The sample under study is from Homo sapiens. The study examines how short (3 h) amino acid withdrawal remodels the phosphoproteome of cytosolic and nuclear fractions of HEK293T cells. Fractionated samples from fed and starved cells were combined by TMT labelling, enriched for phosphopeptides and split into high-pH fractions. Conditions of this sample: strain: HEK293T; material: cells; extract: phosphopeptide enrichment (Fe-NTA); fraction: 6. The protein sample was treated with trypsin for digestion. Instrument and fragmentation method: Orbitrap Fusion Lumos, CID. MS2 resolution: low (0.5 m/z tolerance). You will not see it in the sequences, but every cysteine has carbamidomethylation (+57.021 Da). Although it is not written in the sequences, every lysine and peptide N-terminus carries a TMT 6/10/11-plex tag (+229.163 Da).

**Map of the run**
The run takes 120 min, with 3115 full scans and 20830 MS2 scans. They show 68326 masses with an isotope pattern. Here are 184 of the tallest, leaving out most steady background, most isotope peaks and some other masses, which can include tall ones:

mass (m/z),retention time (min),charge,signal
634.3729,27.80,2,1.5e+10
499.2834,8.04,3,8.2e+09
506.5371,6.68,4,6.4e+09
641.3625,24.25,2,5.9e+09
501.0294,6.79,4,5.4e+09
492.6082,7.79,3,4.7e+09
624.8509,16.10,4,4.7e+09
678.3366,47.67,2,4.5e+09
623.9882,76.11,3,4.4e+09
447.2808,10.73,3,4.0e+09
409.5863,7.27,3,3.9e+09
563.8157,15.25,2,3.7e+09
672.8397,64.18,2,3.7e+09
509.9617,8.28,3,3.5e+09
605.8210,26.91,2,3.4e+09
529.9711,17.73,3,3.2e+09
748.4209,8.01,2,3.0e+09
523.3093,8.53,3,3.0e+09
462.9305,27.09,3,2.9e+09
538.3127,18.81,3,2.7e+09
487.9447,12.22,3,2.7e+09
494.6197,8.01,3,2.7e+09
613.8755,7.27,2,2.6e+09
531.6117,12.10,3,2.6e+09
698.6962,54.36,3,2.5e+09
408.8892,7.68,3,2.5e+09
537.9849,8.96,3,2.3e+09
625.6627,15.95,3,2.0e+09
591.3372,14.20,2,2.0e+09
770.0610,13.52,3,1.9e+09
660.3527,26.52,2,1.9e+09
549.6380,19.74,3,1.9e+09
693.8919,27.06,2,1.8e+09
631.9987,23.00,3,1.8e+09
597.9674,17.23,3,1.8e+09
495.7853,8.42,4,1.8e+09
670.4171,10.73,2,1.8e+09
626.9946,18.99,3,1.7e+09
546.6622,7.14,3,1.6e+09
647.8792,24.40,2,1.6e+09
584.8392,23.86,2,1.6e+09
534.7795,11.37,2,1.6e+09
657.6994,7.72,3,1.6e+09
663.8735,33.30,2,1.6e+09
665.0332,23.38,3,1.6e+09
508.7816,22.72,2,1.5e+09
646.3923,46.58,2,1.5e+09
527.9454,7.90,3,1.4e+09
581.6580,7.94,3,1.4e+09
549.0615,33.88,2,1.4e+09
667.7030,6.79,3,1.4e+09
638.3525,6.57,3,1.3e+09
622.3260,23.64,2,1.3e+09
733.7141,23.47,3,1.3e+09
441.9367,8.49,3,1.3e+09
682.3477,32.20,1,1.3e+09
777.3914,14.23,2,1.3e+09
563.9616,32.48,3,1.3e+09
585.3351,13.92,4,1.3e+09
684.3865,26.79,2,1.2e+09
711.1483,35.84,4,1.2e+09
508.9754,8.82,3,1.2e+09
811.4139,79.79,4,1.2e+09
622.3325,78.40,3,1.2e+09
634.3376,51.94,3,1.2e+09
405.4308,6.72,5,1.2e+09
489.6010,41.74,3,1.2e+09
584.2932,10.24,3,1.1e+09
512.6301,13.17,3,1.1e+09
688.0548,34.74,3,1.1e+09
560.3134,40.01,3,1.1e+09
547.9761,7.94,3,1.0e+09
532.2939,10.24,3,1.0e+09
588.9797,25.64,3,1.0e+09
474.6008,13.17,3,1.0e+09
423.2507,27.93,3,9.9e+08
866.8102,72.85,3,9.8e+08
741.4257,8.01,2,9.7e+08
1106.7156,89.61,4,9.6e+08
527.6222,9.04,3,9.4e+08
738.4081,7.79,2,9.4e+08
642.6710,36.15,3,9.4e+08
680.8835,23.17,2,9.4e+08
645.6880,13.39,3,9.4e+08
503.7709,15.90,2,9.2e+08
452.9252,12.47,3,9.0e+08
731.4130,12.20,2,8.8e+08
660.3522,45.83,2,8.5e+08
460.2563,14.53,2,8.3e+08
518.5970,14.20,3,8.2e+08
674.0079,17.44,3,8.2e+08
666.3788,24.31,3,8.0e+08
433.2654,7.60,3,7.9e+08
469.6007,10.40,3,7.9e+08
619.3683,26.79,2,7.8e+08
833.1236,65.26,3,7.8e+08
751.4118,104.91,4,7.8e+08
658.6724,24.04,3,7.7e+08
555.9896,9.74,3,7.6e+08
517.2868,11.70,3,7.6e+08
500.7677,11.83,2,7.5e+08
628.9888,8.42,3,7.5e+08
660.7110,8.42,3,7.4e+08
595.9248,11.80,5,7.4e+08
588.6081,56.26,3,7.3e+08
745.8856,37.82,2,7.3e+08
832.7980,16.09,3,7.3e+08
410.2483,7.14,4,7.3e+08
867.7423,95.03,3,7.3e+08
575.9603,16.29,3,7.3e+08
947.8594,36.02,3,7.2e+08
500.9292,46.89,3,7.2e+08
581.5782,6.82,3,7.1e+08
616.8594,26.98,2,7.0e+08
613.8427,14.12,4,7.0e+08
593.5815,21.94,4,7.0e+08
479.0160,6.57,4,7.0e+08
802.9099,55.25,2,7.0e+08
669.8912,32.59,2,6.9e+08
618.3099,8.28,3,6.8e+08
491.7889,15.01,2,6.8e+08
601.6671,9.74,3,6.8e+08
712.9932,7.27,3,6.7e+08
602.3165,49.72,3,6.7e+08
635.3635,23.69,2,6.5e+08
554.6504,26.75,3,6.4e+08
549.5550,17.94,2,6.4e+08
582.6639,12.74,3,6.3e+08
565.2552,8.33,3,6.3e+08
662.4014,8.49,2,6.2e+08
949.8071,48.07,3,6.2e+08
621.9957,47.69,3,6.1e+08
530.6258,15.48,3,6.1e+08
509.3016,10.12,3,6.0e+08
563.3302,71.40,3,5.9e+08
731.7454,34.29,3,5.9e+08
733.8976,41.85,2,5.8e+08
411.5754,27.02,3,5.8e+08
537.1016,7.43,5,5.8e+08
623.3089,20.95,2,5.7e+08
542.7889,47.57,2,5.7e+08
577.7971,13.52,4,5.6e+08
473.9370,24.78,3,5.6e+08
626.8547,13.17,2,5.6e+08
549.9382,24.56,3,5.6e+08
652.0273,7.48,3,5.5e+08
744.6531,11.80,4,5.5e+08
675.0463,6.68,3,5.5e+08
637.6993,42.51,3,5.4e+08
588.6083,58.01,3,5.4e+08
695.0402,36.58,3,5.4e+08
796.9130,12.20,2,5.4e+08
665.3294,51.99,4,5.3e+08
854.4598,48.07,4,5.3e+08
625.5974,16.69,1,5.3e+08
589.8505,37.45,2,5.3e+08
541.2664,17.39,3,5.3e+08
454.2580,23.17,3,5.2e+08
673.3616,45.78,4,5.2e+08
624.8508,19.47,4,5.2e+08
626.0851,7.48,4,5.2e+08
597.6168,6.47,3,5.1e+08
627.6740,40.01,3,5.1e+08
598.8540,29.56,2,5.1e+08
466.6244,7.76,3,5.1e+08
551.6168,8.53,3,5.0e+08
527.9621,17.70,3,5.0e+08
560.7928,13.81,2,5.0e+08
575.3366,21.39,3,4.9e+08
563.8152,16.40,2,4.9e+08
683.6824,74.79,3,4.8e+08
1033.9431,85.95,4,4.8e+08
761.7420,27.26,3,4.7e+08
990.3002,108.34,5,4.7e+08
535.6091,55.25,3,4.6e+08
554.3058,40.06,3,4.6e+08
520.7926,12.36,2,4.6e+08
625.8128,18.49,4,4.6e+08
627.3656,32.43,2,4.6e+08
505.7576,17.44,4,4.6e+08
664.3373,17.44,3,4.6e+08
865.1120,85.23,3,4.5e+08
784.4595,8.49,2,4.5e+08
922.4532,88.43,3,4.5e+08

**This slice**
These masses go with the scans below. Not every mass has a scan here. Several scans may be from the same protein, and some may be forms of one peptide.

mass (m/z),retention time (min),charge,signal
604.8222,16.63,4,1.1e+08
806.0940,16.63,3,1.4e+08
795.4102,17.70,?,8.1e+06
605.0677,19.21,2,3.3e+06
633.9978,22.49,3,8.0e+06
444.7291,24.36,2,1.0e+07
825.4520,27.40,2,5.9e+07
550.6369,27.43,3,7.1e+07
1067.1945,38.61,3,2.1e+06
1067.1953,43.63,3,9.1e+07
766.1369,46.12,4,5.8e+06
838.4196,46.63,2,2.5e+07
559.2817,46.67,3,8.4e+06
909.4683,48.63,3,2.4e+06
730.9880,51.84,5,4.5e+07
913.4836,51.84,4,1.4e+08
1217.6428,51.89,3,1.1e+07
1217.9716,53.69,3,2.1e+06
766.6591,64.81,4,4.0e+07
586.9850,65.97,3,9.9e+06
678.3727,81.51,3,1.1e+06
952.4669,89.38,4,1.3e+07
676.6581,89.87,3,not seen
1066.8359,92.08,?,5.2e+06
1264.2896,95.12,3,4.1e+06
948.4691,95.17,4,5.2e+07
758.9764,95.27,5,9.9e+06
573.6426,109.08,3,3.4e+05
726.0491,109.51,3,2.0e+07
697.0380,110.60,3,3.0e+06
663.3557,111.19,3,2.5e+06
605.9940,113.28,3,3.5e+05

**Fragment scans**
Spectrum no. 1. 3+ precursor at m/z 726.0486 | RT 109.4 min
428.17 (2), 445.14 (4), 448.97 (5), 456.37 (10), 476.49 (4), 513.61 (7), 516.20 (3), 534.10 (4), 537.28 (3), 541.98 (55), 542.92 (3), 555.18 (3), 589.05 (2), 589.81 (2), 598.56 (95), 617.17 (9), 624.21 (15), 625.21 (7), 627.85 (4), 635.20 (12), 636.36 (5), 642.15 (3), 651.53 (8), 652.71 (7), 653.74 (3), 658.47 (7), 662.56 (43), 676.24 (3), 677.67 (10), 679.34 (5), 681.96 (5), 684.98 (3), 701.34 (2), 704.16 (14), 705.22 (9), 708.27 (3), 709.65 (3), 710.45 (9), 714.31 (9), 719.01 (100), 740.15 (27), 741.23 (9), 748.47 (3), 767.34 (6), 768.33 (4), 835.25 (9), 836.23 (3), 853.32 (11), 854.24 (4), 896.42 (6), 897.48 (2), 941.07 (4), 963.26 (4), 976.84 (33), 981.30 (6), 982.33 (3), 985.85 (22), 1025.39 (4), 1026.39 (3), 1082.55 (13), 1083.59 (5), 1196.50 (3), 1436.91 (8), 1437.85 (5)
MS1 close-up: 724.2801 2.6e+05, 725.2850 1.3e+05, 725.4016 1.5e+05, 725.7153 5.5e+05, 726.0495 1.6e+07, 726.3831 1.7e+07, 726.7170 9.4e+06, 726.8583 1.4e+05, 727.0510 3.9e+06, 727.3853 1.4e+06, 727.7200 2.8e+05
Candidates:
* IIPTLEEGLQLPS[Phospho]PTATS, probability 0.70
* IIPTLEEGLQLPSPT[Phospho]ATS, probability 0.15
* IIPTLEEGLQLPSPTAT[Phospho]S, probability 0.05
The fragments leave the site open.
From: Heterogeneous nuclear ribonucleoprotein K (HNRNPK, P61978)
Ion assignments (best match):
b11++ 719.01
b9++ 598.56
b8++ 541.98
b10++ 662.56
b16-H2O++ 976.84
y7 740.15
b16++ 985.85
b8 1082.55
y8 853.32
b2 456.37
y7 iso1 741.23
y8-H2O 835.25
b11 1436.91
y9 981.30
b6 896.42
b8 iso1 1083.59
b11 iso1 1437.85
y8 iso1 854.24
y7-H3PO4 642.15
y9 iso1 982.33
y8-H2O iso1 836.23
b6 iso1 897.48

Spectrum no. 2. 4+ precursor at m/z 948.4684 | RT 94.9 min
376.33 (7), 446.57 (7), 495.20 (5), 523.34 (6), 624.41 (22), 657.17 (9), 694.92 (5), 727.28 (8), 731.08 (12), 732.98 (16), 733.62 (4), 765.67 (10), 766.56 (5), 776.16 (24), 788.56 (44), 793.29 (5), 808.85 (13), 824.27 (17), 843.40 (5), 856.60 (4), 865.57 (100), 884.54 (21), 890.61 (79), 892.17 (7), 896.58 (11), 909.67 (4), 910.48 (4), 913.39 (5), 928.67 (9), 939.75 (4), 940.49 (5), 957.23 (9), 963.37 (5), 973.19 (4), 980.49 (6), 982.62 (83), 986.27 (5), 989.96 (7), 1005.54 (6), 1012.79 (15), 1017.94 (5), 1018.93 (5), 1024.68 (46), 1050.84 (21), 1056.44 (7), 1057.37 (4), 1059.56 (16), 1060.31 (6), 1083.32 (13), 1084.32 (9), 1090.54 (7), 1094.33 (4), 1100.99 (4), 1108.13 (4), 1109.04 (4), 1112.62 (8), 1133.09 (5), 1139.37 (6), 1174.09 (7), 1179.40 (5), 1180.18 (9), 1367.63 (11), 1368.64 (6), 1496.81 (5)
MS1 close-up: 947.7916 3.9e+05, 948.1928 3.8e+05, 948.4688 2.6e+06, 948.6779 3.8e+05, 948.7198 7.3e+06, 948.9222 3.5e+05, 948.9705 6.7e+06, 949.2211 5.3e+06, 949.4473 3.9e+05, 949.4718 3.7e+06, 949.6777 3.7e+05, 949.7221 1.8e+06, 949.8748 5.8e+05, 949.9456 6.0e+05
Candidates:
* TDSLFVLPSRDDAT[Phospho]PVRDEPMDAESITFK, probability 0.99
From: E3 ubiquitin-protein ligase RBBP6 (RBBP6, Q7Z6E9)
Ion assignments:
b14-H3PO4++ 865.57
y15++ 982.62
b22-H3PO4+++ 890.61
y7 1024.68
b12++ 788.56
b19-H3PO4+++ 776.16
y3 624.41
y13++ 884.54
y5 or b13++ 824.27
y17-H3PO4++ 1059.56
b16++ 1012.79
y27-H3PO4+++ 1083.32
b11++ 731.08
y10 1367.63
b24-H3PO4+++ 957.23
y1 376.33
y10 iso1 1368.64
y2 523.34
b7 1005.54
b5 793.29
y11 1496.81

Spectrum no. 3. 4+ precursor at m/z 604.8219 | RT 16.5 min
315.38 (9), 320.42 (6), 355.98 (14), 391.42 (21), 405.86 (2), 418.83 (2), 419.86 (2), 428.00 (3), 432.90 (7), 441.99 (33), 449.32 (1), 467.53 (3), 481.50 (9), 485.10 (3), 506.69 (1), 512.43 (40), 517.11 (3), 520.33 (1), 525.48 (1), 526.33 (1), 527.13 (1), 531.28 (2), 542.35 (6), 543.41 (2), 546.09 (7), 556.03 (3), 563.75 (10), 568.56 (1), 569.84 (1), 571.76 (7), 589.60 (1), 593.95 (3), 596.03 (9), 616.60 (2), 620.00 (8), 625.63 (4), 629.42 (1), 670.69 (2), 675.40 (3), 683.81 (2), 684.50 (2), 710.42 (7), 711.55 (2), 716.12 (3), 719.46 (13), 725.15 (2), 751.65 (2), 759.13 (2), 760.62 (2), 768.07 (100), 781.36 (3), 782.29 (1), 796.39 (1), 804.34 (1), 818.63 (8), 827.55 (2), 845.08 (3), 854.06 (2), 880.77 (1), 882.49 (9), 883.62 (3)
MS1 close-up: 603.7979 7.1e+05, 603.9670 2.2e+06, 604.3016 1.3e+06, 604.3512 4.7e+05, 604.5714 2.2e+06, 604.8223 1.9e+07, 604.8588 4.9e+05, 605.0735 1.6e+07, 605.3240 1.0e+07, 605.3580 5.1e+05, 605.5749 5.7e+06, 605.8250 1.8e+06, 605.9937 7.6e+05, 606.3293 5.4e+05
Candidates:
* SPAGPAATPAQAQAAST[Phospho]PRK, probability 0.85
* SPAGPAATPAQAQAAS[Phospho]TPRK, probability 0.10
The fragments leave the site open.
From: Treacle protein (TCOF1, Q13428)
Ion assignments (best match):
y12++ 768.07
y12+++ 512.43
b8++ 441.99
b7++ 391.42
b6++ 355.98
y11++ 719.46
y3++ 315.38
b8 882.49
y9++ or y16-H2O+++ 620.00
y13++ 818.63
b6 710.42
b4 542.35
b7 781.36
b8 iso1 883.62
y10++ 683.81
y14++ 854.06
b6 iso1 711.55
b4 iso1 543.41
b7 iso1 782.29

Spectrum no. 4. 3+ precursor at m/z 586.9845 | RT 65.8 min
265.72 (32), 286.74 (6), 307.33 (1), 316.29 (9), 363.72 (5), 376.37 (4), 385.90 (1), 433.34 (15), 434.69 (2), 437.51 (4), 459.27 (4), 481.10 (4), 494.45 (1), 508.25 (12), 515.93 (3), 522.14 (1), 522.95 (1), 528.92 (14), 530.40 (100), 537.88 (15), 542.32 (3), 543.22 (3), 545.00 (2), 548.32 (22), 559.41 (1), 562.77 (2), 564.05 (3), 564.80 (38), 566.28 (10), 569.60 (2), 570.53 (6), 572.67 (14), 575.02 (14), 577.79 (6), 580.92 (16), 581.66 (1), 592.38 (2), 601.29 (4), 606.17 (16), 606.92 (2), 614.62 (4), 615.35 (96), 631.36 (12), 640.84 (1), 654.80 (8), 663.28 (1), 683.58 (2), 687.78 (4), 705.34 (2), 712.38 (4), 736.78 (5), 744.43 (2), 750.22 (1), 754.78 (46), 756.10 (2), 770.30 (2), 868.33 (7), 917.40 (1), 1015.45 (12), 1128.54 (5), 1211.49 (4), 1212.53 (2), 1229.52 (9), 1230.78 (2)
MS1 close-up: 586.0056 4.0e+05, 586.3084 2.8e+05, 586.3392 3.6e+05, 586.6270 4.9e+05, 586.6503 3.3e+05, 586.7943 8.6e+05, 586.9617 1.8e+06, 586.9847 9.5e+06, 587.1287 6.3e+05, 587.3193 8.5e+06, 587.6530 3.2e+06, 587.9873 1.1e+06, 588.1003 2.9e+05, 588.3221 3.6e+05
Candidates:
* TIS[Phospho]QEFLTPGK, probability 0.70
* T[Phospho]ISQEFLTPGK, probability 0.25
The fragments leave the site open.
From: Nexilin (NEXN, Q0ZGT2)
Ion assignments (best match):
y3 530.40
b8++ 615.35
b7++ 564.80
y3++ 265.72
b8-H2O++ 606.17
precursor-H2O+++ 580.92
y2 433.34
y8++ 575.02
b6 1015.45
b6++ 508.25
y4 631.36
y4++ 316.29
b8 1229.52
b9-H2O++ 654.80
b5 868.33
b7 1128.54
y5-H2O++ 363.72
y1 376.37
b6-H3PO4++ 459.27
b8-H2O 1211.49
b7-H3PO4++ 515.93
b5-H3PO4 770.30
y5 744.43
b5++ 434.69
b6-H3PO4 917.40

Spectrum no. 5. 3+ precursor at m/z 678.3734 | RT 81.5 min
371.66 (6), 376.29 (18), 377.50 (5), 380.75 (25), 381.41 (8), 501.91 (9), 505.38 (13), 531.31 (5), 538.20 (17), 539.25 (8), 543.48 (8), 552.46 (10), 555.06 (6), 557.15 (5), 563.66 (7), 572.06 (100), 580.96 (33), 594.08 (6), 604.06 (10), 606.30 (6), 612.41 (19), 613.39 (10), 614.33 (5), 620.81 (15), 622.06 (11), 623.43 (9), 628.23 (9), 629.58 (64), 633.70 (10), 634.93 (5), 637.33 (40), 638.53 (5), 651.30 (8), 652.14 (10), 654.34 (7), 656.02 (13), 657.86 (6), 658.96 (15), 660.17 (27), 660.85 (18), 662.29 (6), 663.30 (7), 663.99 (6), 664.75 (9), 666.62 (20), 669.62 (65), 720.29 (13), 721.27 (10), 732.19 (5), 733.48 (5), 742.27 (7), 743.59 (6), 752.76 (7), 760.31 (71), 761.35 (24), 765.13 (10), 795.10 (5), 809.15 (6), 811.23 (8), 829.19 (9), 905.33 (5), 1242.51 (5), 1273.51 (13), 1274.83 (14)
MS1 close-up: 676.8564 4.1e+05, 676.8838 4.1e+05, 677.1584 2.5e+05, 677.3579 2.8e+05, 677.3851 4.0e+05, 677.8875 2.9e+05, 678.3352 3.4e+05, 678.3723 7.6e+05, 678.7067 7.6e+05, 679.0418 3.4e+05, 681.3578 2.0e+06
Candidates:
* SAPPLNLT[Phospho]GLPGTEK, probability 0.90
* S[Phospho]APPLNLTGLPGTEK, probability 0.05
The fragments leave the site open.
From: Transcriptional adapter 2-alpha (TADA2A, O75478)
Ion assignments (best match):
b9-H2O++ 572.06
y5 760.31
y10++ 669.62
b10++ 637.33
b9++ 580.96
y5++ 380.75
y5 iso1 761.35
y1 376.29
y10-H2O++ 660.85
y10-H3PO4++ 620.81
b10 1273.51
y2 505.38
b13++ 765.13
b8++ 552.46
b10-H2O++ 628.23
b14++ 829.19
y4 663.30
y3 606.30

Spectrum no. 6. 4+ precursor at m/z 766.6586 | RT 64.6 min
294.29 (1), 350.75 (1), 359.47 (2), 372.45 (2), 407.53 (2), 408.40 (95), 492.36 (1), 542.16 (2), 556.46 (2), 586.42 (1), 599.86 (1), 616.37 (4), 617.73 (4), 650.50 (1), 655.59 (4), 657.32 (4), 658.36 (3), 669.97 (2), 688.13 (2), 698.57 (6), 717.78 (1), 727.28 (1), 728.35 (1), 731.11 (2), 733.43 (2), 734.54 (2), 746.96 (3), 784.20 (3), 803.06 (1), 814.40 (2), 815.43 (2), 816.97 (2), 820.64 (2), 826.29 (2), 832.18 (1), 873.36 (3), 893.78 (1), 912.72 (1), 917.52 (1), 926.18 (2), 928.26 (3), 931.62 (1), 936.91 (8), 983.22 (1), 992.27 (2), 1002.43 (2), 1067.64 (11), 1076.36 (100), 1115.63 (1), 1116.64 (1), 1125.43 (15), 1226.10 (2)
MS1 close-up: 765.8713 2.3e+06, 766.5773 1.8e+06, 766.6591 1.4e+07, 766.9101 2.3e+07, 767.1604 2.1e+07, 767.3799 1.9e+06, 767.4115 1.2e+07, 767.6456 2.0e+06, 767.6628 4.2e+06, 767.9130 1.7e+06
Candidates:
* KLDPAQSAS[Phospho]RENLLEEQGSIALR, probability 0.70
* KLDPAQS[Phospho]ASRENLLEEQGSIALR, probability 0.25
The fragments leave the site open.
From: Spectrin alpha chain, non-erythrocytic 1 (SPTAN1, Q13813)
Ion assignments (best match):
y19++ 1076.36
b3++ 408.40
y20++ 1125.43
y19-H2O++ 1067.64
b15-H3PO4+++ 698.57
b14-H3PO4+++ 655.59
y6 616.37
b13-H3PO4+++ 617.73
b17-H3PO4+++ 784.20
y8 873.36
y17-H3PO4++ 928.26
y9 1002.43
b3 815.43
y18-H3PO4++ 992.27
y14++ 814.40

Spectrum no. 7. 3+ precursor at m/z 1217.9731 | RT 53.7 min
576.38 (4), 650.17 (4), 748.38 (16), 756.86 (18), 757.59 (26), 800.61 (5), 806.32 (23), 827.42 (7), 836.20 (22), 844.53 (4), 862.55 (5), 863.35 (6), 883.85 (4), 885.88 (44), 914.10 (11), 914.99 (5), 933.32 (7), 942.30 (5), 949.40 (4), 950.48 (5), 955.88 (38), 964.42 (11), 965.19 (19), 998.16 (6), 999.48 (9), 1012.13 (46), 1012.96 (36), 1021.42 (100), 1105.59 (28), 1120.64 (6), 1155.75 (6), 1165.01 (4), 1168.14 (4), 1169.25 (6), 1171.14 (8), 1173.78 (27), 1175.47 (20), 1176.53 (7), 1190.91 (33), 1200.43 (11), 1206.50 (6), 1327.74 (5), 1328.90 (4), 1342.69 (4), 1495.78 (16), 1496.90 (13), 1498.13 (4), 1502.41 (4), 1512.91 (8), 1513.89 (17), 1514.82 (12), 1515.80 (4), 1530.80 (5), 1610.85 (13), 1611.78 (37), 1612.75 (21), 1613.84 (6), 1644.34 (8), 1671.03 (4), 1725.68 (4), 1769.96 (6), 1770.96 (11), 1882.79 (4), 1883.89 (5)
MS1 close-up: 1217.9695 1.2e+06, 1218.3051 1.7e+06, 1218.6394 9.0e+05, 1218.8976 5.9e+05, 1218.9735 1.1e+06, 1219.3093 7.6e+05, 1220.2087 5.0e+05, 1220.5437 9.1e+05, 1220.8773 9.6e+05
Candidates:
* KQEGPATQVDSAVGTLPATS[Phospho]PQSTSVQ[Deamidated]AK, probability 0.75
* KQEGPATQVDSAVGTLPATS[Phospho]PQ[Deamidated]STSVQAK, probability 0.15
From: a variant or close relative of Treacle protein (TCOF1, Q13428)
Ion assignments (best match):
b16++ 1021.42
b16-H2O++ 1012.13
b13++ 885.88
b15-H2O++ or b15-NH3++ 955.88
y13 1611.78
b18++ 1105.59
y13++ 806.32
b12++ 836.20
y13 iso1 1612.75
y9 1175.47
b10++ 756.86
y13-H3PO4 1513.89
b10-NH3 1495.78
b10-NH3 iso1 1496.90
b15++ 964.42
b10 1512.91
y9 iso1 1176.53
b13 1769.96
b19++ 1155.75
b11++ 800.61
y7 950.48
b8++ 650.17
b12 1671.03
y16 1882.79
y3 576.38
b3 844.53

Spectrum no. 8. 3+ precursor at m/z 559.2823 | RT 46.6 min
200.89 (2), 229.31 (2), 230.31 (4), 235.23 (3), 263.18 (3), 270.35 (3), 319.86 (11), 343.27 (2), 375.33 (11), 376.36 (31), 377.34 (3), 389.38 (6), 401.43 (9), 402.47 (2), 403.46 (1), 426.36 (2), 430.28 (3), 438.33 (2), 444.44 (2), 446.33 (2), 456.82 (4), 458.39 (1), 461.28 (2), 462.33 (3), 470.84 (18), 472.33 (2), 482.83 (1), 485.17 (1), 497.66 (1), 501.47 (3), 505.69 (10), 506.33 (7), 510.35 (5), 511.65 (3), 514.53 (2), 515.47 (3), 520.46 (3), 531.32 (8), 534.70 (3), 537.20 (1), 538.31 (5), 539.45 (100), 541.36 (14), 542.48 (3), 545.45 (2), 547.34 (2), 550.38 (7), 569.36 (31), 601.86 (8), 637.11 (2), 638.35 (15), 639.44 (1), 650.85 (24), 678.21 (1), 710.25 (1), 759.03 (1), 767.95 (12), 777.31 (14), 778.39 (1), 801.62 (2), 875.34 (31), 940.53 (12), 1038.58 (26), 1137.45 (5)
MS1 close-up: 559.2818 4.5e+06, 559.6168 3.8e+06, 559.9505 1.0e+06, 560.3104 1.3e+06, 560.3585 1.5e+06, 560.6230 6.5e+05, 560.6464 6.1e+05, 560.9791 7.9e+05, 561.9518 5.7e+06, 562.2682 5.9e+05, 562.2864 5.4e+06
Candidates:
* ESYS[Phospho]VYVYK, probability 0.95
* ES[Phospho]YSVYVYK, probability 0.05
The fragments leave the site open.
From: Histone H2B type 1-D (H2BC5, P58876) (or a close relative)
Ion assignments (best match):
y2 539.45
b7++ 569.36
b5 875.34
y1 376.36
b6 1038.58
b6-H3PO4++ 470.84
y3 638.35
b5-H3PO4 777.31
b6-H3PO4 940.53
y3++ 319.86
y4++ 401.43
b8-H3PO4++ 601.86
b5-H3PO4++ 389.38
b7 1137.45
y1 iso1 377.34
b7-H3PO4++ 520.46
y2++ 270.35
b5++ 438.33
b5-H3PO4 iso1 778.39
y3 iso1 639.44

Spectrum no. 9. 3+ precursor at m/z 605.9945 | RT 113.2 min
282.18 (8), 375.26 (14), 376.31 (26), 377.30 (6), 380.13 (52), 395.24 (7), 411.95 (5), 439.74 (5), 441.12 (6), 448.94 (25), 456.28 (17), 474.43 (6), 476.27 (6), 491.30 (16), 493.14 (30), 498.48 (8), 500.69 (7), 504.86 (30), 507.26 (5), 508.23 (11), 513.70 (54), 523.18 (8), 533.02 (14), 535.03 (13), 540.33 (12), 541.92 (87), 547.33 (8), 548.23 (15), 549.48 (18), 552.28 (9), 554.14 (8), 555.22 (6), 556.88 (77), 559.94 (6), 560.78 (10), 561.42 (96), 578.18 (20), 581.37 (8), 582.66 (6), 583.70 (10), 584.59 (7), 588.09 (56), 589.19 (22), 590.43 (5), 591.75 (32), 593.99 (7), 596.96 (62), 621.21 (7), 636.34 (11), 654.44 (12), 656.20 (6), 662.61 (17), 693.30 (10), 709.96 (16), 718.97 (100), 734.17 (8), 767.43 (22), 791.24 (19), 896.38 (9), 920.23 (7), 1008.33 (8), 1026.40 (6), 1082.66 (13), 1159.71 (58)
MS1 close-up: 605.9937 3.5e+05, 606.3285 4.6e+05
Candidates:
* IIPTLEEGLQLPS[Phospho]P, probability 0.90
From: Heterogeneous nuclear ribonucleoprotein K (HNRNPK, P61978)
Ion assignments:
b11++ 718.97
b8++ 541.92
b7++ 513.70
y3 380.13
y4 493.14
b5 or b12++ 767.43
y7 791.24
b2 456.28
b10++ 662.61
b11-H2O++ 709.96
b8 1082.66
b4 654.44
y6-H3PO4 or b4-H2O 636.34
y7-H3PO4 693.30
b6 896.38
y5-H3PO4 523.18
y3-H3PO4 282.18
y6 734.17
y8 920.23
y5 621.21
y4-H3PO4 395.24

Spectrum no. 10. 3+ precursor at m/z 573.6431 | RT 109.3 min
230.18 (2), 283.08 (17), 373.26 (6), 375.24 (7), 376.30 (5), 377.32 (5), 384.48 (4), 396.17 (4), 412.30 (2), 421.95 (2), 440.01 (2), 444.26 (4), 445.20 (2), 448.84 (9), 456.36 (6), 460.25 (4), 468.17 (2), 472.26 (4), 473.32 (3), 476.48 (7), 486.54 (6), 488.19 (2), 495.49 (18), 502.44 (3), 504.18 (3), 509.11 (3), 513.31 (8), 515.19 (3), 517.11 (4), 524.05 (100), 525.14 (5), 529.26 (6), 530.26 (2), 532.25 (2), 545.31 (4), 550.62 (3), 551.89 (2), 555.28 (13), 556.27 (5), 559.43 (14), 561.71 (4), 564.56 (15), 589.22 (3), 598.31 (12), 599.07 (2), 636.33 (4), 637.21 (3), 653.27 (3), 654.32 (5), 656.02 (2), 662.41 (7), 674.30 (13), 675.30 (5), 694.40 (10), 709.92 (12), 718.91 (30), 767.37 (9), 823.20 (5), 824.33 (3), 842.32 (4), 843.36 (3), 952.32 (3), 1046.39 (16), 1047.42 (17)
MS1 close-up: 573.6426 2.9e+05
Relative to scan 9, the neutral mass is about 97.05 Da lighter. Shared peaks include scan 9's b2, b4 and b11++. Shifted by that mass: that scan's y3 to 283.08 (y2 here), y4 to 396.17 (y3 here), y5 to 524.05 (y4 here), y7 to 694.40 (y6 here).
Candidates:
* IIPTLEEGLQLPS[Phospho], probability 0.99
From: Heterogeneous nuclear ribonucleoprotein K (HNRNPK, P61978)
Ion assignments:
y4 524.05
b11++ 718.91
y9-H2O 1047.42
y2 283.08
b9++ 598.31
b11-H2O++ 709.92
y6 694.40
b6++ 448.84
b12++ or b5 767.37
b2 456.36
b4 654.32
y4 iso1 525.14
y3 396.17
y8 952.32

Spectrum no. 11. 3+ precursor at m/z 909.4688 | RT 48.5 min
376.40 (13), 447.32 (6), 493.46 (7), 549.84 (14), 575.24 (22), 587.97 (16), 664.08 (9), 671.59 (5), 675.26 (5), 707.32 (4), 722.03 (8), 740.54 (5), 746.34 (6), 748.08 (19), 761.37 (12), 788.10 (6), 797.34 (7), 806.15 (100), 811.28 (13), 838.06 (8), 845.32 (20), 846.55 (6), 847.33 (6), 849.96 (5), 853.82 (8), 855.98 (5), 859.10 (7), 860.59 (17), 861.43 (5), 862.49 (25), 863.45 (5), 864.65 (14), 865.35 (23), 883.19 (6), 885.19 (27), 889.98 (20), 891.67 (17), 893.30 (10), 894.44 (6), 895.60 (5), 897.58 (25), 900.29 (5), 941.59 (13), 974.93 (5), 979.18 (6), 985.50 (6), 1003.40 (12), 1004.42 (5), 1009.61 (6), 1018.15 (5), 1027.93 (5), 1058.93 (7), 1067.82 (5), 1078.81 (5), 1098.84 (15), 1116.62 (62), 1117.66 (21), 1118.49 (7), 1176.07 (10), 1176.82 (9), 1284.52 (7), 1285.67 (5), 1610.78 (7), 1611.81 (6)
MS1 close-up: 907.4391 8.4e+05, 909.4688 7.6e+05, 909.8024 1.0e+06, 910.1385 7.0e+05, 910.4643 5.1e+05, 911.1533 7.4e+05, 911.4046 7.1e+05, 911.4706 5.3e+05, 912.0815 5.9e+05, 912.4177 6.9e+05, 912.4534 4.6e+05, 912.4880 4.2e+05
Candidates:
* SGVDSAVGTLPATS[Phospho]PQSTSVQAK, probability 0.65
* SGVDSAVGTLPATSPQS[Phospho]TSVQAK, probability 0.20
* SGVDSAVGTLPATSPQST[Phospho]SVQAK, probability 0.05
The fragments leave the site open.
From: Treacle protein (TCOF1, Q13428)
Ion assignments (best match):
y13++ 806.15
b10 1116.62
y6 or y14++ 862.49
y3 575.24
b10 iso1 1117.66
b7 845.32
y9++ or b4 587.97
y16++ 941.59
y1 376.40
y5 761.37
b9 1003.40
b22++ 1176.07
y11++ 722.03
b12 1284.52
y13 1610.78
b9-H2O 985.50
y2 447.32
y13 iso1 1611.81
b6 746.34
b12 iso1 1285.67
b9 iso1 1004.42
b5 675.26
y20-H3PO4++ 1078.81

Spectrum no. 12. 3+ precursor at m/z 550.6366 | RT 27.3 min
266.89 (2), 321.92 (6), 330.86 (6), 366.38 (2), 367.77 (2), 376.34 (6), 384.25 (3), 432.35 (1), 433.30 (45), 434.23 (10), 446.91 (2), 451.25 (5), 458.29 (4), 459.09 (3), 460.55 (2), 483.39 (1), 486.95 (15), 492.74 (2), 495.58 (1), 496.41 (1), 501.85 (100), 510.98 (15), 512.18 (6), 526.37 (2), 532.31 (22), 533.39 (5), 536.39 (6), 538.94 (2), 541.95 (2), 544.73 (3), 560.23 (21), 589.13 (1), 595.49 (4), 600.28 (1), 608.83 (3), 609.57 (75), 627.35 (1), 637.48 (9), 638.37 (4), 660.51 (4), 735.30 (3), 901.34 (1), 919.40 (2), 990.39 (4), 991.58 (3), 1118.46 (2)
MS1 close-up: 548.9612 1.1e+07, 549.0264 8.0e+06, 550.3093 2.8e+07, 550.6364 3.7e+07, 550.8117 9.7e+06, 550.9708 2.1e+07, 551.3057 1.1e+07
Candidates:
* VGPAT[Phospho]PSAQVGK, probability 0.99
From: Treacle protein (TCOF1, Q13428)
Ion assignments:
b10++ 609.57
y2 433.30
y3 532.31
b10-H3PO4++ or b9++ 560.23
b8-H2O++ 486.95
b9-H3PO4++ 510.98
y2 iso1 434.23
b5-H3PO4 637.48
b4-H2O 536.39
y4++ 330.86
y1 376.34
y3 iso1 533.39
b7-H2O++ 451.25
y7++ 458.29
y4 660.51
b8 990.39
b5-H3PO4 iso1 638.37
precursor-H2O+++ 544.73
b5 735.30
b8 iso1 991.58
b6-H3PO4++ 367.77
b8-H3PO4++ 446.91

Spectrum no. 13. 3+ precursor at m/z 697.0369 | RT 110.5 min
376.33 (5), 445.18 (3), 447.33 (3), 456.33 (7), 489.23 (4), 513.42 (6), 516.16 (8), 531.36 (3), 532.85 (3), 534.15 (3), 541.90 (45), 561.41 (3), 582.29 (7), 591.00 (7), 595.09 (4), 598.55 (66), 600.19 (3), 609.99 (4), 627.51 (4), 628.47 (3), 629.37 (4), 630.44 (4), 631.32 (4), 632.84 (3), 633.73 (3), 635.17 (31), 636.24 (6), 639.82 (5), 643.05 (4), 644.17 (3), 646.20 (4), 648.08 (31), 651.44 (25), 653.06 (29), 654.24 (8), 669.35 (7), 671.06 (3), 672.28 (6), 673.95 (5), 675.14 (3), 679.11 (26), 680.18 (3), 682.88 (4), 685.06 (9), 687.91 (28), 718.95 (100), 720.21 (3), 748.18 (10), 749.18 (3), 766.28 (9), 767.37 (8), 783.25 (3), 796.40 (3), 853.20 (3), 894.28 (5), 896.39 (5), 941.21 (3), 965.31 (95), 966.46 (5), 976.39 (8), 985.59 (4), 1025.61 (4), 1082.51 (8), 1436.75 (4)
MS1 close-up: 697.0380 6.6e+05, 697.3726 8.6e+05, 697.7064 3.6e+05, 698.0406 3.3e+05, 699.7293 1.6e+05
Relative to scan 9, this peptide measures about 273.13 Da heavier. The peaks in common include that scan's b2, b6, b8, b8++ and b11++. Shifted by that mass: scan 9's y3 to 653.06 (y6 here), y4 to 766.28 (y7 here), y5 to 894.28 (y8 here).
Candidates:
* IIPTLEEGLQLPS[Phospho]PTAT, probability 0.70
* IIPTLEEGLQLPSPT[Phospho]AT, probability 0.20
The fragments leave the site open.
From: Heterogeneous nuclear ribonucleoprotein K (HNRNPK, P61978)
Ion assignments (best match):
b11++ 718.95
b9++ 598.55
b8++ 541.90
y6-H2O 635.17
y6 653.06
y7-H2O 748.18
y7 766.28
b16-H2O++ 976.39
b8 1082.51
b2 456.33
b6 896.39
y8 894.28
b16++ 985.59
b11 1436.75
b7 1025.61
y7-H2O iso1 749.18
y8-H3PO4 796.40

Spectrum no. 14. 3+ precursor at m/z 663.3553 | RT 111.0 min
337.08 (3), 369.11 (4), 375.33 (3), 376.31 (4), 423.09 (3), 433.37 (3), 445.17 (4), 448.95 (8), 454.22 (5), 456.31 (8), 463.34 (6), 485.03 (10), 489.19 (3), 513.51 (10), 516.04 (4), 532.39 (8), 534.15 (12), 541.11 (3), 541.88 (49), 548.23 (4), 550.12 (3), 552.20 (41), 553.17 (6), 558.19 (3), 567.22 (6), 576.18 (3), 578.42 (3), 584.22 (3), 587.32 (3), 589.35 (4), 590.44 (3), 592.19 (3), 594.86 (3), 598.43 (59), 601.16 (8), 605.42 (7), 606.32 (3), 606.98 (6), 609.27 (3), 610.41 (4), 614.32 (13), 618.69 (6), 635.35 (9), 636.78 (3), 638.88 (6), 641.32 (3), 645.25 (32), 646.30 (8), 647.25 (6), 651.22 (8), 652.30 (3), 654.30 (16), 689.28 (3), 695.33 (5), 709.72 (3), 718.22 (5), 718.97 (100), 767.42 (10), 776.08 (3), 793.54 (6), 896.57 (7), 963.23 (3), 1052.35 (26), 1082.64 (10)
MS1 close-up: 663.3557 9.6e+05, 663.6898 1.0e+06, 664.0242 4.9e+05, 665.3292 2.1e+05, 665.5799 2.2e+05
Relative to scan 9, the neutral mass is about 172.08 Da heavier. The peaks in common include that scan's b2, b4, b6, b7++, b8, b8++ and b11++. Moved by the same mass: scan 9's y3 to 552.20 (y5 here).
Candidates:
* IIPTLEEGLQLPS[Phospho]PTA, probability 0.70
* IIPTLEEGLQLPSPT[Phospho]A, probability 0.30
The fragments leave the site open.
From: Heterogeneous nuclear ribonucleoprotein K (HNRNPK, P61978)
Ion assignments (best match):
b11++ 718.97
b9++ 598.43
b8++ 541.88
y5 552.20
b4 654.30
y5-H2O 534.15
b7++ 513.51
b8 1082.64
b5 or b12++ 767.42
b2 456.31
b6 896.57
y6-H3PO4 567.22
y5 iso1 553.17
y5-H3PO4 454.22
y7-H3PO4 695.33

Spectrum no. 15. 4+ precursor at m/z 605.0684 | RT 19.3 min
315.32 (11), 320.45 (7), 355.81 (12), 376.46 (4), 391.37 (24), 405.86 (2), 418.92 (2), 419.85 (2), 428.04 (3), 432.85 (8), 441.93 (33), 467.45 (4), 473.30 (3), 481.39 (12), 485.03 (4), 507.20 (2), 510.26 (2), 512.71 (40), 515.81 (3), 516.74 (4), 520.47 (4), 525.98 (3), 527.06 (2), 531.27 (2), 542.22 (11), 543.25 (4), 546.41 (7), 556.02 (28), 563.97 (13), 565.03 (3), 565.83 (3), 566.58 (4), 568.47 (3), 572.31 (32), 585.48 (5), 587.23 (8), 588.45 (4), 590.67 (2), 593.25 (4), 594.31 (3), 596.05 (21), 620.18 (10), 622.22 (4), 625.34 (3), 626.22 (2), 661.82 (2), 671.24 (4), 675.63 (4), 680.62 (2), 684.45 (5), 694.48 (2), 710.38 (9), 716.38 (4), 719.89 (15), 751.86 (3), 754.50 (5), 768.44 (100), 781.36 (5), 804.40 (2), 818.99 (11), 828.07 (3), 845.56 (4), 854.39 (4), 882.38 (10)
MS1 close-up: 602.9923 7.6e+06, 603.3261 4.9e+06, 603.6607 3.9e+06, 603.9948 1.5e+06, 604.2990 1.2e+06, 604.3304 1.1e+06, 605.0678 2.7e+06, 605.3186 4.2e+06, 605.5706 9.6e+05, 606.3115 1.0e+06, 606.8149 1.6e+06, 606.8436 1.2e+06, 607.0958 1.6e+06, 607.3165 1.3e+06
Compared with scan 3, the neutral mass is about 0.99 Da heavier. Shared peaks include scan 3's b7++, b8, b8++, y3++, y11++, y12++, y12+++ and y13++.
Candidates:
* SPAGPAATPAQAQ[Deamidated]AAST[Phospho]PRK, probability 0.65
* SPAGPAATPAQ[Deamidated]AQAAST[Phospho]PRK, probability 0.25
From: Treacle protein (TCOF1, Q13428)
Ion assignments (best match):
y12++ 768.44
y12+++ 512.71
b8++ 441.93
b7++ 391.37
y11++ 719.89
b6++ 355.81
y3++ 315.32
y13++ 818.99
b4 542.22
b8 882.38
y9++ or y16-H2O+++ 620.18
b6 710.38
b7 781.36
b4 iso1 543.25

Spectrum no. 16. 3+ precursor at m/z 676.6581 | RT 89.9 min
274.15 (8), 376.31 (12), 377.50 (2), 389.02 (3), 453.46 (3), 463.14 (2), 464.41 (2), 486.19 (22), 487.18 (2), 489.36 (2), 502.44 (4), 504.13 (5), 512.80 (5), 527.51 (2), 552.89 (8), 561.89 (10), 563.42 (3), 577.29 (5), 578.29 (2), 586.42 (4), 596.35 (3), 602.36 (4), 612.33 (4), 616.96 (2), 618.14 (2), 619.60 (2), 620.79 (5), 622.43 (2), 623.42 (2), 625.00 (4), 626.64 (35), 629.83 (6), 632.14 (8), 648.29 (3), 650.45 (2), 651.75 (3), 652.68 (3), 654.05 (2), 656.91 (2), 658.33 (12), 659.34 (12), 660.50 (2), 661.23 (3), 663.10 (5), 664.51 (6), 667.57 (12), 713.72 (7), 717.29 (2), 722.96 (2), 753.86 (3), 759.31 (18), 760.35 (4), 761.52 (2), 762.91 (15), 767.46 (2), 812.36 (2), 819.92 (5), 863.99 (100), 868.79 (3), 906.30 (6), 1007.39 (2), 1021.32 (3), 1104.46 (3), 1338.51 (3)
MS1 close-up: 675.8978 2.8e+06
Candidates:
* SPLS[Phospho]PTETFSWPDVR, probability 0.90
* S[Phospho]PLSPTETFSWPDVR, probability 0.05
The fragments leave the site open.
From: Pleckstrin homology domain-containing family G member 3 (PLEKHG3, A1L390)
Ion assignments (best match):
b9-H2O++ 626.64
y4 486.19
y6 759.31
b11-H2O++ 762.91
y11++ 667.57
b8++ 561.89
b8-H2O++ 552.89
y2 274.15
y7 906.30
b10-H3PO4++ 629.83
b8-H3PO4++ 512.80
y8++ 504.13
b9-H3PO4++ 586.42
y6 iso1 760.35
b4-H3PO4 596.35
b7 1021.32
b8-H2O 1104.46
y3 389.02
y8 1007.39
y4 iso1 487.18

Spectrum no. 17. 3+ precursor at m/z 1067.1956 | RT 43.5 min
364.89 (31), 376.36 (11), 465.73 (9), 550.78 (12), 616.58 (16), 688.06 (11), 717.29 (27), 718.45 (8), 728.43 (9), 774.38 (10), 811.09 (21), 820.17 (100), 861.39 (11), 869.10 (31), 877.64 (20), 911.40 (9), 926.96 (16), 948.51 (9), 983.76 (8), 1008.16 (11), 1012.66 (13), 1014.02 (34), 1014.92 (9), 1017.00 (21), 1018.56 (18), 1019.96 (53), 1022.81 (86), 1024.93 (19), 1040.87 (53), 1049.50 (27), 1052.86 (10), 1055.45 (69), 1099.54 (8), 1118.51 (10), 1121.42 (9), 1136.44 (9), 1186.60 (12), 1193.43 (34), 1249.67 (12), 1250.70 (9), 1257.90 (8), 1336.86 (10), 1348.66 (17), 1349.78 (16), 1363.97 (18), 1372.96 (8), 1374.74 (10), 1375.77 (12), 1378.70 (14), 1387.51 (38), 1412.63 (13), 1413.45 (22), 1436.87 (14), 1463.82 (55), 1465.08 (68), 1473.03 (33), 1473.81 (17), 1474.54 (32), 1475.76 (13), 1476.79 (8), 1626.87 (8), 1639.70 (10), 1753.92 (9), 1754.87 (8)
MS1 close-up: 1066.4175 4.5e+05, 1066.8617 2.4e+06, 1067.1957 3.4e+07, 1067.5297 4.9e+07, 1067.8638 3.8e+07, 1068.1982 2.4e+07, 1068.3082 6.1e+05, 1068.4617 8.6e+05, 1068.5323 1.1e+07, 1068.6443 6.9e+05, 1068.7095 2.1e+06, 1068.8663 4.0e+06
Candidates:
* VTGTEGSSSTLVDYTSTSSTGGS[Phospho]PVRK, probability 0.80
* VTGTEGSSSTLVDYTSTSST[Phospho]GGSPVRK, probability 0.05
The fragments leave the site open.
From: E3 ubiquitin-protein ligase RBBP6 (RBBP6, Q7Z6E9)
Ion assignments (best match):
y14-H3PO4++ 820.17
b13 1463.82
y26-H3PO4++ 1387.51
y22-H3PO4++ 1193.43
y12 1473.03
y4++ 364.89
y14++ 869.10
b5 717.29
y15-H3PO4++ or y5-H2O 877.64
b26-H3PO4++ 1363.97
b12 1348.66
b12 iso1 1349.78
b26++ 1412.63
y8-H3PO4 1012.66
b11 1249.67
y10-H3PO4 1186.60
y1 376.36
y12-H3PO4++ 688.06
b7 861.39
y25-H3PO4++ 1336.86
b10-H2O 1118.51
y12-H3PO4 1374.74
b6 774.38
b11 iso1 1250.70
y15-H3PO4 1753.92
b8 948.51
b10 1136.44
y20-H3PO4++ 1121.42
y4 728.43
b5 iso1 718.45
y9-H3PO4 1099.54
y15-H3PO4 iso1 1754.87
y17-H3PO4++ 983.76
y23-H3PO4++ 1257.90
b14 1626.87

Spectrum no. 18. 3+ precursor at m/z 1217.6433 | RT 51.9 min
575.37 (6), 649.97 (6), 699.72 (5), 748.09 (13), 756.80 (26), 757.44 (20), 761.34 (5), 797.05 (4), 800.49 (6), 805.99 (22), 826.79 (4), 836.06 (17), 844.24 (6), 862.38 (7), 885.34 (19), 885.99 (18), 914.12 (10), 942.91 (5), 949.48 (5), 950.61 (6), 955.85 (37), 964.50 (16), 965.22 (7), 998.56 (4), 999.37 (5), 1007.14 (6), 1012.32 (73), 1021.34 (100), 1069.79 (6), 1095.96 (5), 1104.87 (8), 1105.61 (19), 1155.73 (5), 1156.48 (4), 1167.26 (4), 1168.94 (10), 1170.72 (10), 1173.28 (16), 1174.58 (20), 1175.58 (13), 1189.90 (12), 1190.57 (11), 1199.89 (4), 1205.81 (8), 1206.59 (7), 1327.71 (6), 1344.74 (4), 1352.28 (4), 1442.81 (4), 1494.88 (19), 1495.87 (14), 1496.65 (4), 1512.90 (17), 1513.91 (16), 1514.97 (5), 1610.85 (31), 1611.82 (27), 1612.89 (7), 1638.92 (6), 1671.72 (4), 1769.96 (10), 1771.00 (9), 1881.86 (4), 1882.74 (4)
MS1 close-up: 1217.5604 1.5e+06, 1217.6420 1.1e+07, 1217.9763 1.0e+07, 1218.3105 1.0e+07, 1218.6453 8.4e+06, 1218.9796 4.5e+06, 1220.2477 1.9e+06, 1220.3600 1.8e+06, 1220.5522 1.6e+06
Candidates:
* KQEGPATQVDSAVGTLPATS[Phospho]PQSTSVQAK, probability 0.95
From: a variant or close relative of Treacle protein (TCOF1, Q13428)
Ion assignments:
b16++ 1021.34
b16-H2O++ 1012.32
b15-H2O++ 955.85
y13 1610.85
y13 iso1 1611.82
y13++ 805.99
y9 1174.58
b10-H2O 1494.88
b18++ 1105.61
b13++ 885.99
b12++ 836.06
b10 or y13-H3PO4 1512.90
b15++ 964.50
b10-H2O iso1 1495.87
y9 iso1 1175.58
b20-H3PO4++ 1190.57
b14++ 914.12
b13 1769.96
b7 1170.72
b13 iso1 1771.00
b11++ 800.49
y3 575.37
b8++ 649.97
y7 949.48
b9++ 699.72
y5 761.34
b19++ 1155.73
y16 iso1 1882.74
y16 1881.86
b5 998.56
y11 1442.81
y11-H3PO4 1344.74

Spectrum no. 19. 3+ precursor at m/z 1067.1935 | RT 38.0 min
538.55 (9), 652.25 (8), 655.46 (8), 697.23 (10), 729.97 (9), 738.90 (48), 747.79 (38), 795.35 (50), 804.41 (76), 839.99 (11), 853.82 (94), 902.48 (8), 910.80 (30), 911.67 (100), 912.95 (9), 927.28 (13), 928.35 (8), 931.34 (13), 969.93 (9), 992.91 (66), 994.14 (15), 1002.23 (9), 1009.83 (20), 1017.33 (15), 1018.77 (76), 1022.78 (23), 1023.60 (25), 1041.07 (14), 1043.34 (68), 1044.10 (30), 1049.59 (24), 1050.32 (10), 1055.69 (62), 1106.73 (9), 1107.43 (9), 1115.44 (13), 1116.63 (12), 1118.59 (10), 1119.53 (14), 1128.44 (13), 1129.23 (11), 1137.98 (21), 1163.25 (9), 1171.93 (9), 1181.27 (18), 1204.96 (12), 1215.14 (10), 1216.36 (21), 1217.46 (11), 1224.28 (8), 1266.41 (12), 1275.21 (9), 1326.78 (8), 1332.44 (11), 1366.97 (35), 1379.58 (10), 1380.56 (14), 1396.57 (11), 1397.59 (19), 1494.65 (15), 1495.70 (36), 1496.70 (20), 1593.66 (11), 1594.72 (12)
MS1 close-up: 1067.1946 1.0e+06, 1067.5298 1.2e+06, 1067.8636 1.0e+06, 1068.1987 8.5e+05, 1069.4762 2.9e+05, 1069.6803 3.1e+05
Candidates:
* KVTGTEGSSSTLVDYTSTSSTGGS[Phospho]PVR, probability 0.85
From: E3 ubiquitin-protein ligase RBBP6 (RBBP6, Q7Z6E9)
Ion assignments:
y16++ or b13++ 853.82
b12++ 804.41
b16++ 1043.34
b15++ 992.91
y14++ 747.79
y12 1216.36
y14 1494.65
y9 927.28
y11 1115.44
y15 iso1 1594.72
y12 iso1 1217.46
y14-H3PO4 1396.57
y15 1593.66
y13 1379.58
y12-H3PO4 1118.59
b10++ 697.23
b20-H2O++ 1215.14
y7-H3PO4 655.46
y6 652.25
b20++ 1224.28
y9 iso1 928.35

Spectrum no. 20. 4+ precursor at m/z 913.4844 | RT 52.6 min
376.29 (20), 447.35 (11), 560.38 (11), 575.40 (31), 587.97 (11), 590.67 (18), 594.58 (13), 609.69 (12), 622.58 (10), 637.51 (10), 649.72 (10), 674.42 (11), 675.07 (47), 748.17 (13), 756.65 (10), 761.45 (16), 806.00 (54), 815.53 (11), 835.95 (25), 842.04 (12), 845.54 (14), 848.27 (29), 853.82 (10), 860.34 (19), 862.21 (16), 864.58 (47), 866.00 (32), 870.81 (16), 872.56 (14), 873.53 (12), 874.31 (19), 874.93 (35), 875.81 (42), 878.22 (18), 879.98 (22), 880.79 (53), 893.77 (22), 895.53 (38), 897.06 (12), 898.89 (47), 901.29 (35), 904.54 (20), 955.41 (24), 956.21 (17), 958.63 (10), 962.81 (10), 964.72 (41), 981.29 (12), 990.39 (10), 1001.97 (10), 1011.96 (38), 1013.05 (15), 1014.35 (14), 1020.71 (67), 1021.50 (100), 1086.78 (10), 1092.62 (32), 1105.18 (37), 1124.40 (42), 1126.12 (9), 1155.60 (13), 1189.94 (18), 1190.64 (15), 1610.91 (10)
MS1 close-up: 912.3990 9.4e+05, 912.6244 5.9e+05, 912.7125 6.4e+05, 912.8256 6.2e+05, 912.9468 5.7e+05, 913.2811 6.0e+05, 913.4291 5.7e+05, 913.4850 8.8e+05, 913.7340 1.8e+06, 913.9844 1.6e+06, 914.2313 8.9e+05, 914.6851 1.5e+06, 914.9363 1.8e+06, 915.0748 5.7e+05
The same neutral mass as scan 18, at another charge. Recurring here: scan 18's b15++, b16++, b18++, b19++, y3, y5, y13 and y13++.
Candidates:
* KQEGPATQVDSAVGTLPATS[Phospho]PQSTSVQAK, probability 0.90
* KQEGPATQVDSAVGTLPATSPQS[Phospho]TSVQAK, probability 0.05
The fragments leave the site open.
From: a variant or close relative of Treacle protein (TCOF1, Q13428)
Ion assignments (best match):
b16++ 1021.50
y13++ 806.00
b15++ 964.72
b18++ 1105.18
y3 575.40
b12++ 835.95
y1 376.29
y5 761.45
b20-H3PO4++ 1190.64
y6-NH3 845.54
b19++ 1155.60
y2 447.35
y9++ 587.97
y4 674.42
y13 1610.91
y10-H3PO4++ 622.58

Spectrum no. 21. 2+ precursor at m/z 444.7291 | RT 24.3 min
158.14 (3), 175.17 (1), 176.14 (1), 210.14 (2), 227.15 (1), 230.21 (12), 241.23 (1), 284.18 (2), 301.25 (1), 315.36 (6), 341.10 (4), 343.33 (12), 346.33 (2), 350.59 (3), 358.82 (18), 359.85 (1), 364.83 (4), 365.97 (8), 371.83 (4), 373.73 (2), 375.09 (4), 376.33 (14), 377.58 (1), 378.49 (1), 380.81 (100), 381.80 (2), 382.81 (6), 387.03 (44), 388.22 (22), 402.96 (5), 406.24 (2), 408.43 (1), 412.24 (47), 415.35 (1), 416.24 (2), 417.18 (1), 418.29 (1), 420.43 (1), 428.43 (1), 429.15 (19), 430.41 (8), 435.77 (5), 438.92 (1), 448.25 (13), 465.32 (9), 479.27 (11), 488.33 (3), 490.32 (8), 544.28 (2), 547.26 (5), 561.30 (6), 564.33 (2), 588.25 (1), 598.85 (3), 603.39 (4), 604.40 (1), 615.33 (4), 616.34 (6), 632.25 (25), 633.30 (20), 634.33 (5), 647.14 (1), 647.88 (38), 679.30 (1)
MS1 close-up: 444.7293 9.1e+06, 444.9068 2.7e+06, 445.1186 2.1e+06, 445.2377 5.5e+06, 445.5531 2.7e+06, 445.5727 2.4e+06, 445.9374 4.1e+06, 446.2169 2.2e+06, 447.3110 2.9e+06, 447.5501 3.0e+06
Candidates: none found

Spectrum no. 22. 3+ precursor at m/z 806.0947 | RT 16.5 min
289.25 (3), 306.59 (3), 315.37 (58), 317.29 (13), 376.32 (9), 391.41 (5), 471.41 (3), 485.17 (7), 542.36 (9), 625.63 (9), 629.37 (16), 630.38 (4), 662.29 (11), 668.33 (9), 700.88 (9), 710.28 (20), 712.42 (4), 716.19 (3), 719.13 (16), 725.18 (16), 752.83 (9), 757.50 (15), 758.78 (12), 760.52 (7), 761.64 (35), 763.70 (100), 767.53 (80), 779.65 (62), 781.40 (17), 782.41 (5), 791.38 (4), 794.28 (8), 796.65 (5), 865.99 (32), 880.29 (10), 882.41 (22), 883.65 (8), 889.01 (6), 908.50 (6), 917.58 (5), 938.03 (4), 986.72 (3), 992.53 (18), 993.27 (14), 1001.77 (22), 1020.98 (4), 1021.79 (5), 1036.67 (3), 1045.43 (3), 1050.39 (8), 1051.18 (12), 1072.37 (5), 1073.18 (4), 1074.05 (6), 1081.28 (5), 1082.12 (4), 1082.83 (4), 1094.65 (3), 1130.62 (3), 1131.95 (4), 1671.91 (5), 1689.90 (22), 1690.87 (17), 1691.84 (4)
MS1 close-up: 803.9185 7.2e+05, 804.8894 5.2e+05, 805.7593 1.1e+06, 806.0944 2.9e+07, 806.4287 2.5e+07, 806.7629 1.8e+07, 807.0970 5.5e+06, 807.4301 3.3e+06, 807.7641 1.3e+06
Same neutral mass as scan 3, in a different charge state and at about the same time. Recurring here: scan 3's b4, b7, b8 and y3++.
Candidates:
* SPAGPAATPAQAQAAST[Phospho]PRK, probability 0.95
From: Treacle protein (TCOF1, Q13428)
Ion assignments:
y12++ 767.53
y3++ 315.37
b8 882.41
y19-H3PO4++ or y18++ 1001.77
b17-H3PO4 or y14-NH3 1689.90
b6 or y11-H2O++ 710.28
b7 781.40
y12-H3PO4++ or y11++ 719.13
y3 629.37
b14++ 725.18
b1 317.29
y12-H2O++ 758.78
b12++ or y16+++ 625.63
y19+++ 700.88
b4 542.36
y1 376.32
y18+++ or y19-H3PO4+++ 668.33
b15++ 760.52
b3 485.17
y16-H3PO4++ 889.01
b7 iso1 782.41
y17-H3PO4++ 917.58
y4-H3PO4 712.42
y16++ 938.03
y3 iso1 630.38
b19++ 1020.98
a1 289.25
y7-H3PO4++ 471.41

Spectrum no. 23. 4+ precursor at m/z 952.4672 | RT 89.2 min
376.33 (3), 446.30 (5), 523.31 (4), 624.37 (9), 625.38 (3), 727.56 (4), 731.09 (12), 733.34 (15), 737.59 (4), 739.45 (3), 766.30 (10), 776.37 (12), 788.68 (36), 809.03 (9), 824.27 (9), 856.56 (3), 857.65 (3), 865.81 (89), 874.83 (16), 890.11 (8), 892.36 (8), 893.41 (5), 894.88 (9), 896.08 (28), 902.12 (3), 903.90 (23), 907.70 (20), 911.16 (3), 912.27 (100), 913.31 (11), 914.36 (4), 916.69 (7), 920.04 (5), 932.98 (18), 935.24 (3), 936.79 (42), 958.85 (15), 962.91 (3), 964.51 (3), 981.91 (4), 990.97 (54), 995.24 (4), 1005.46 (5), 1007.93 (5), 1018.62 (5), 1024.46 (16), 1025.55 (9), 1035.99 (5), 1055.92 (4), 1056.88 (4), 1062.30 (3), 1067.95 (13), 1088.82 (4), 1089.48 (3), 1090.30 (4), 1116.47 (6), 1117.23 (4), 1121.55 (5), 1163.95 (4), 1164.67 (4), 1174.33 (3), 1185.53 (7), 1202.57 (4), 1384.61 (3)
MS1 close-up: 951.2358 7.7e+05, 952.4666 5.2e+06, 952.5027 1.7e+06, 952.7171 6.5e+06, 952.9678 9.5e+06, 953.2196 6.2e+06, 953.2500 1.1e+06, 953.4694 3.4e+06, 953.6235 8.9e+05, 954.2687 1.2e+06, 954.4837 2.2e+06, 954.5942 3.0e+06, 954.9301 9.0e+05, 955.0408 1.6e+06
Compared with scan 2, the neutral mass is about 16.00 Da heavier. The peaks in common include scan 2's b7, b11++, y1, y2, y3 and y7. Moved by the same mass, divided by the ion's charge: that scan's y15++ to 990.97.
Candidates:
* TDSLFVLPSRDDAT[Phospho]PVRDEPM[Oxidation]DAESITFK, probability 0.95
From: E3 ubiquitin-protein ligase RBBP6 (RBBP6, Q7Z6E9)
Ion assignments:
b14-H3PO4++ 865.81
y15++ 990.97
b12++ or y19-H3PO4+++ 788.68
y14-H2O++ 932.98
y7 1024.46
b18-H3PO4+++ 733.34
y17-H3PO4++ 1067.95
b11++ 731.09
y3 624.37
y7 iso1 1025.55
y5 824.27
y17++ 1116.47
b7 1005.46
b2 446.30
y2 523.31
y3 iso1 625.38
b15++ 962.91
y1 376.33

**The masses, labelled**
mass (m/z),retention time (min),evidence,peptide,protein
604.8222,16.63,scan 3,SPAGPAATPAQAQAAST[Phospho]PRK (site uncertain),TCOF1
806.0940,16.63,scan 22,SPAGPAATPAQAQAAST[Phospho]PRK,TCOF1
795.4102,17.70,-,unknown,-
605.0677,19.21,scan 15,SPAGPAATPAQAQ[Deamidated]AAST[Phospho]PRK (uncertain),TCOF1
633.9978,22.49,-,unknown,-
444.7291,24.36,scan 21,unknown,-
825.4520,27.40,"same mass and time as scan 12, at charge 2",VGPAT[Phospho]PSAQVGK,TCOF1
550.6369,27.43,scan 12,VGPAT[Phospho]PSAQVGK,TCOF1
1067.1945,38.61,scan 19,KVTGTEGSSSTLVDYTSTSSTGGS[Phospho]PVR,RBBP6
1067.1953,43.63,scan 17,VTGTEGSSSTLVDYTSTSSTGGS[Phospho]PVRK (site uncertain),RBBP6
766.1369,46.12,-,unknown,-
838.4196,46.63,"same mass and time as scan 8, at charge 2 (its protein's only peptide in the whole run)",ESYS[Phospho]VYVYK (site uncertain),H2BC5 (or a close relative) (rests on one peptide)
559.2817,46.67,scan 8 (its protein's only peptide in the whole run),ESYS[Phospho]VYVYK (site uncertain),H2BC5 (or a close relative) (rests on one peptide)
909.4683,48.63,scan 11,SGVDSAVGTLPATS[Phospho]PQSTSVQAK (site uncertain),TCOF1
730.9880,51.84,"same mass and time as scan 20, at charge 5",KQEGPATQVDSAVGTLPATS[Phospho]PQSTSVQAK (site uncertain),a variant or close relative of TCOF1
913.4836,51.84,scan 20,KQEGPATQVDSAVGTLPATS[Phospho]PQSTSVQAK (site uncertain),a variant or close relative of TCOF1
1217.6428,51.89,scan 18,KQEGPATQVDSAVGTLPATS[Phospho]PQSTSVQAK,a variant or close relative of TCOF1
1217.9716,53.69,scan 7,KQEGPATQVDSAVGTLPATS[Phospho]PQSTSVQ[Deamidated]AK (uncertain),a variant or close relative of TCOF1
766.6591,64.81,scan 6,KLDPAQSAS[Phospho]RENLLEEQGSIALR (site uncertain),SPTAN1
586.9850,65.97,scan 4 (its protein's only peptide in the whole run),TIS[Phospho]QEFLTPGK (site uncertain),NEXN (rests on one peptide)
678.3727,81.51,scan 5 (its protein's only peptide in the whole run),SAPPLNLT[Phospho]GLPGTEK (site uncertain),TADA2A (rests on one peptide)
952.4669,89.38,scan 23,TDSLFVLPSRDDAT[Phospho]PVRDEPM[Oxidation]DAESITFK,RBBP6
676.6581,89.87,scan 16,SPLS[Phospho]PTETFSWPDVR (site uncertain),PLEKHG3
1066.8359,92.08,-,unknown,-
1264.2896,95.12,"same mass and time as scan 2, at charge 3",TDSLFVLPSRDDAT[Phospho]PVRDEPMDAESITFK,RBBP6
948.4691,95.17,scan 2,TDSLFVLPSRDDAT[Phospho]PVRDEPMDAESITFK,RBBP6
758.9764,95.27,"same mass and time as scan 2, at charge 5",TDSLFVLPSRDDAT[Phospho]PVRDEPMDAESITFK,RBBP6
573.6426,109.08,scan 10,IIPTLEEGLQLPS[Phospho],HNRNPK
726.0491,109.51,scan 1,IIPTLEEGLQLPS[Phospho]PTATS (site uncertain),HNRNPK
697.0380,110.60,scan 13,IIPTLEEGLQLPS[Phospho]PTAT (site uncertain),HNRNPK
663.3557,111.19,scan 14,IIPTLEEGLQLPS[Phospho]PTA (site uncertain),HNRNPK
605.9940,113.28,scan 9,IIPTLEEGLQLPS[Phospho]P,HNRNPK

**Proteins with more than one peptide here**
- Scans 1, 9, 10, 13 and 14: 5 peptides of Heterogeneous nuclear ribonucleoprotein K (HNRNPK, P61978). These scans cover residues 104-121 of its 463 residues.
- Scans 2, 17, 19 and 23: 3 peptides of E3 ubiquitin-protein ligase RBBP6 (RBBP6, Q7Z6E9). These scans cover residues 971-999 and 1254-1281 of its 1792 residues.
- Scans 3, 7, 11, 12, 15, 18, 20 and 22: 4 peptides of Treacle protein (TCOF1, Q13428) or of its close relatives.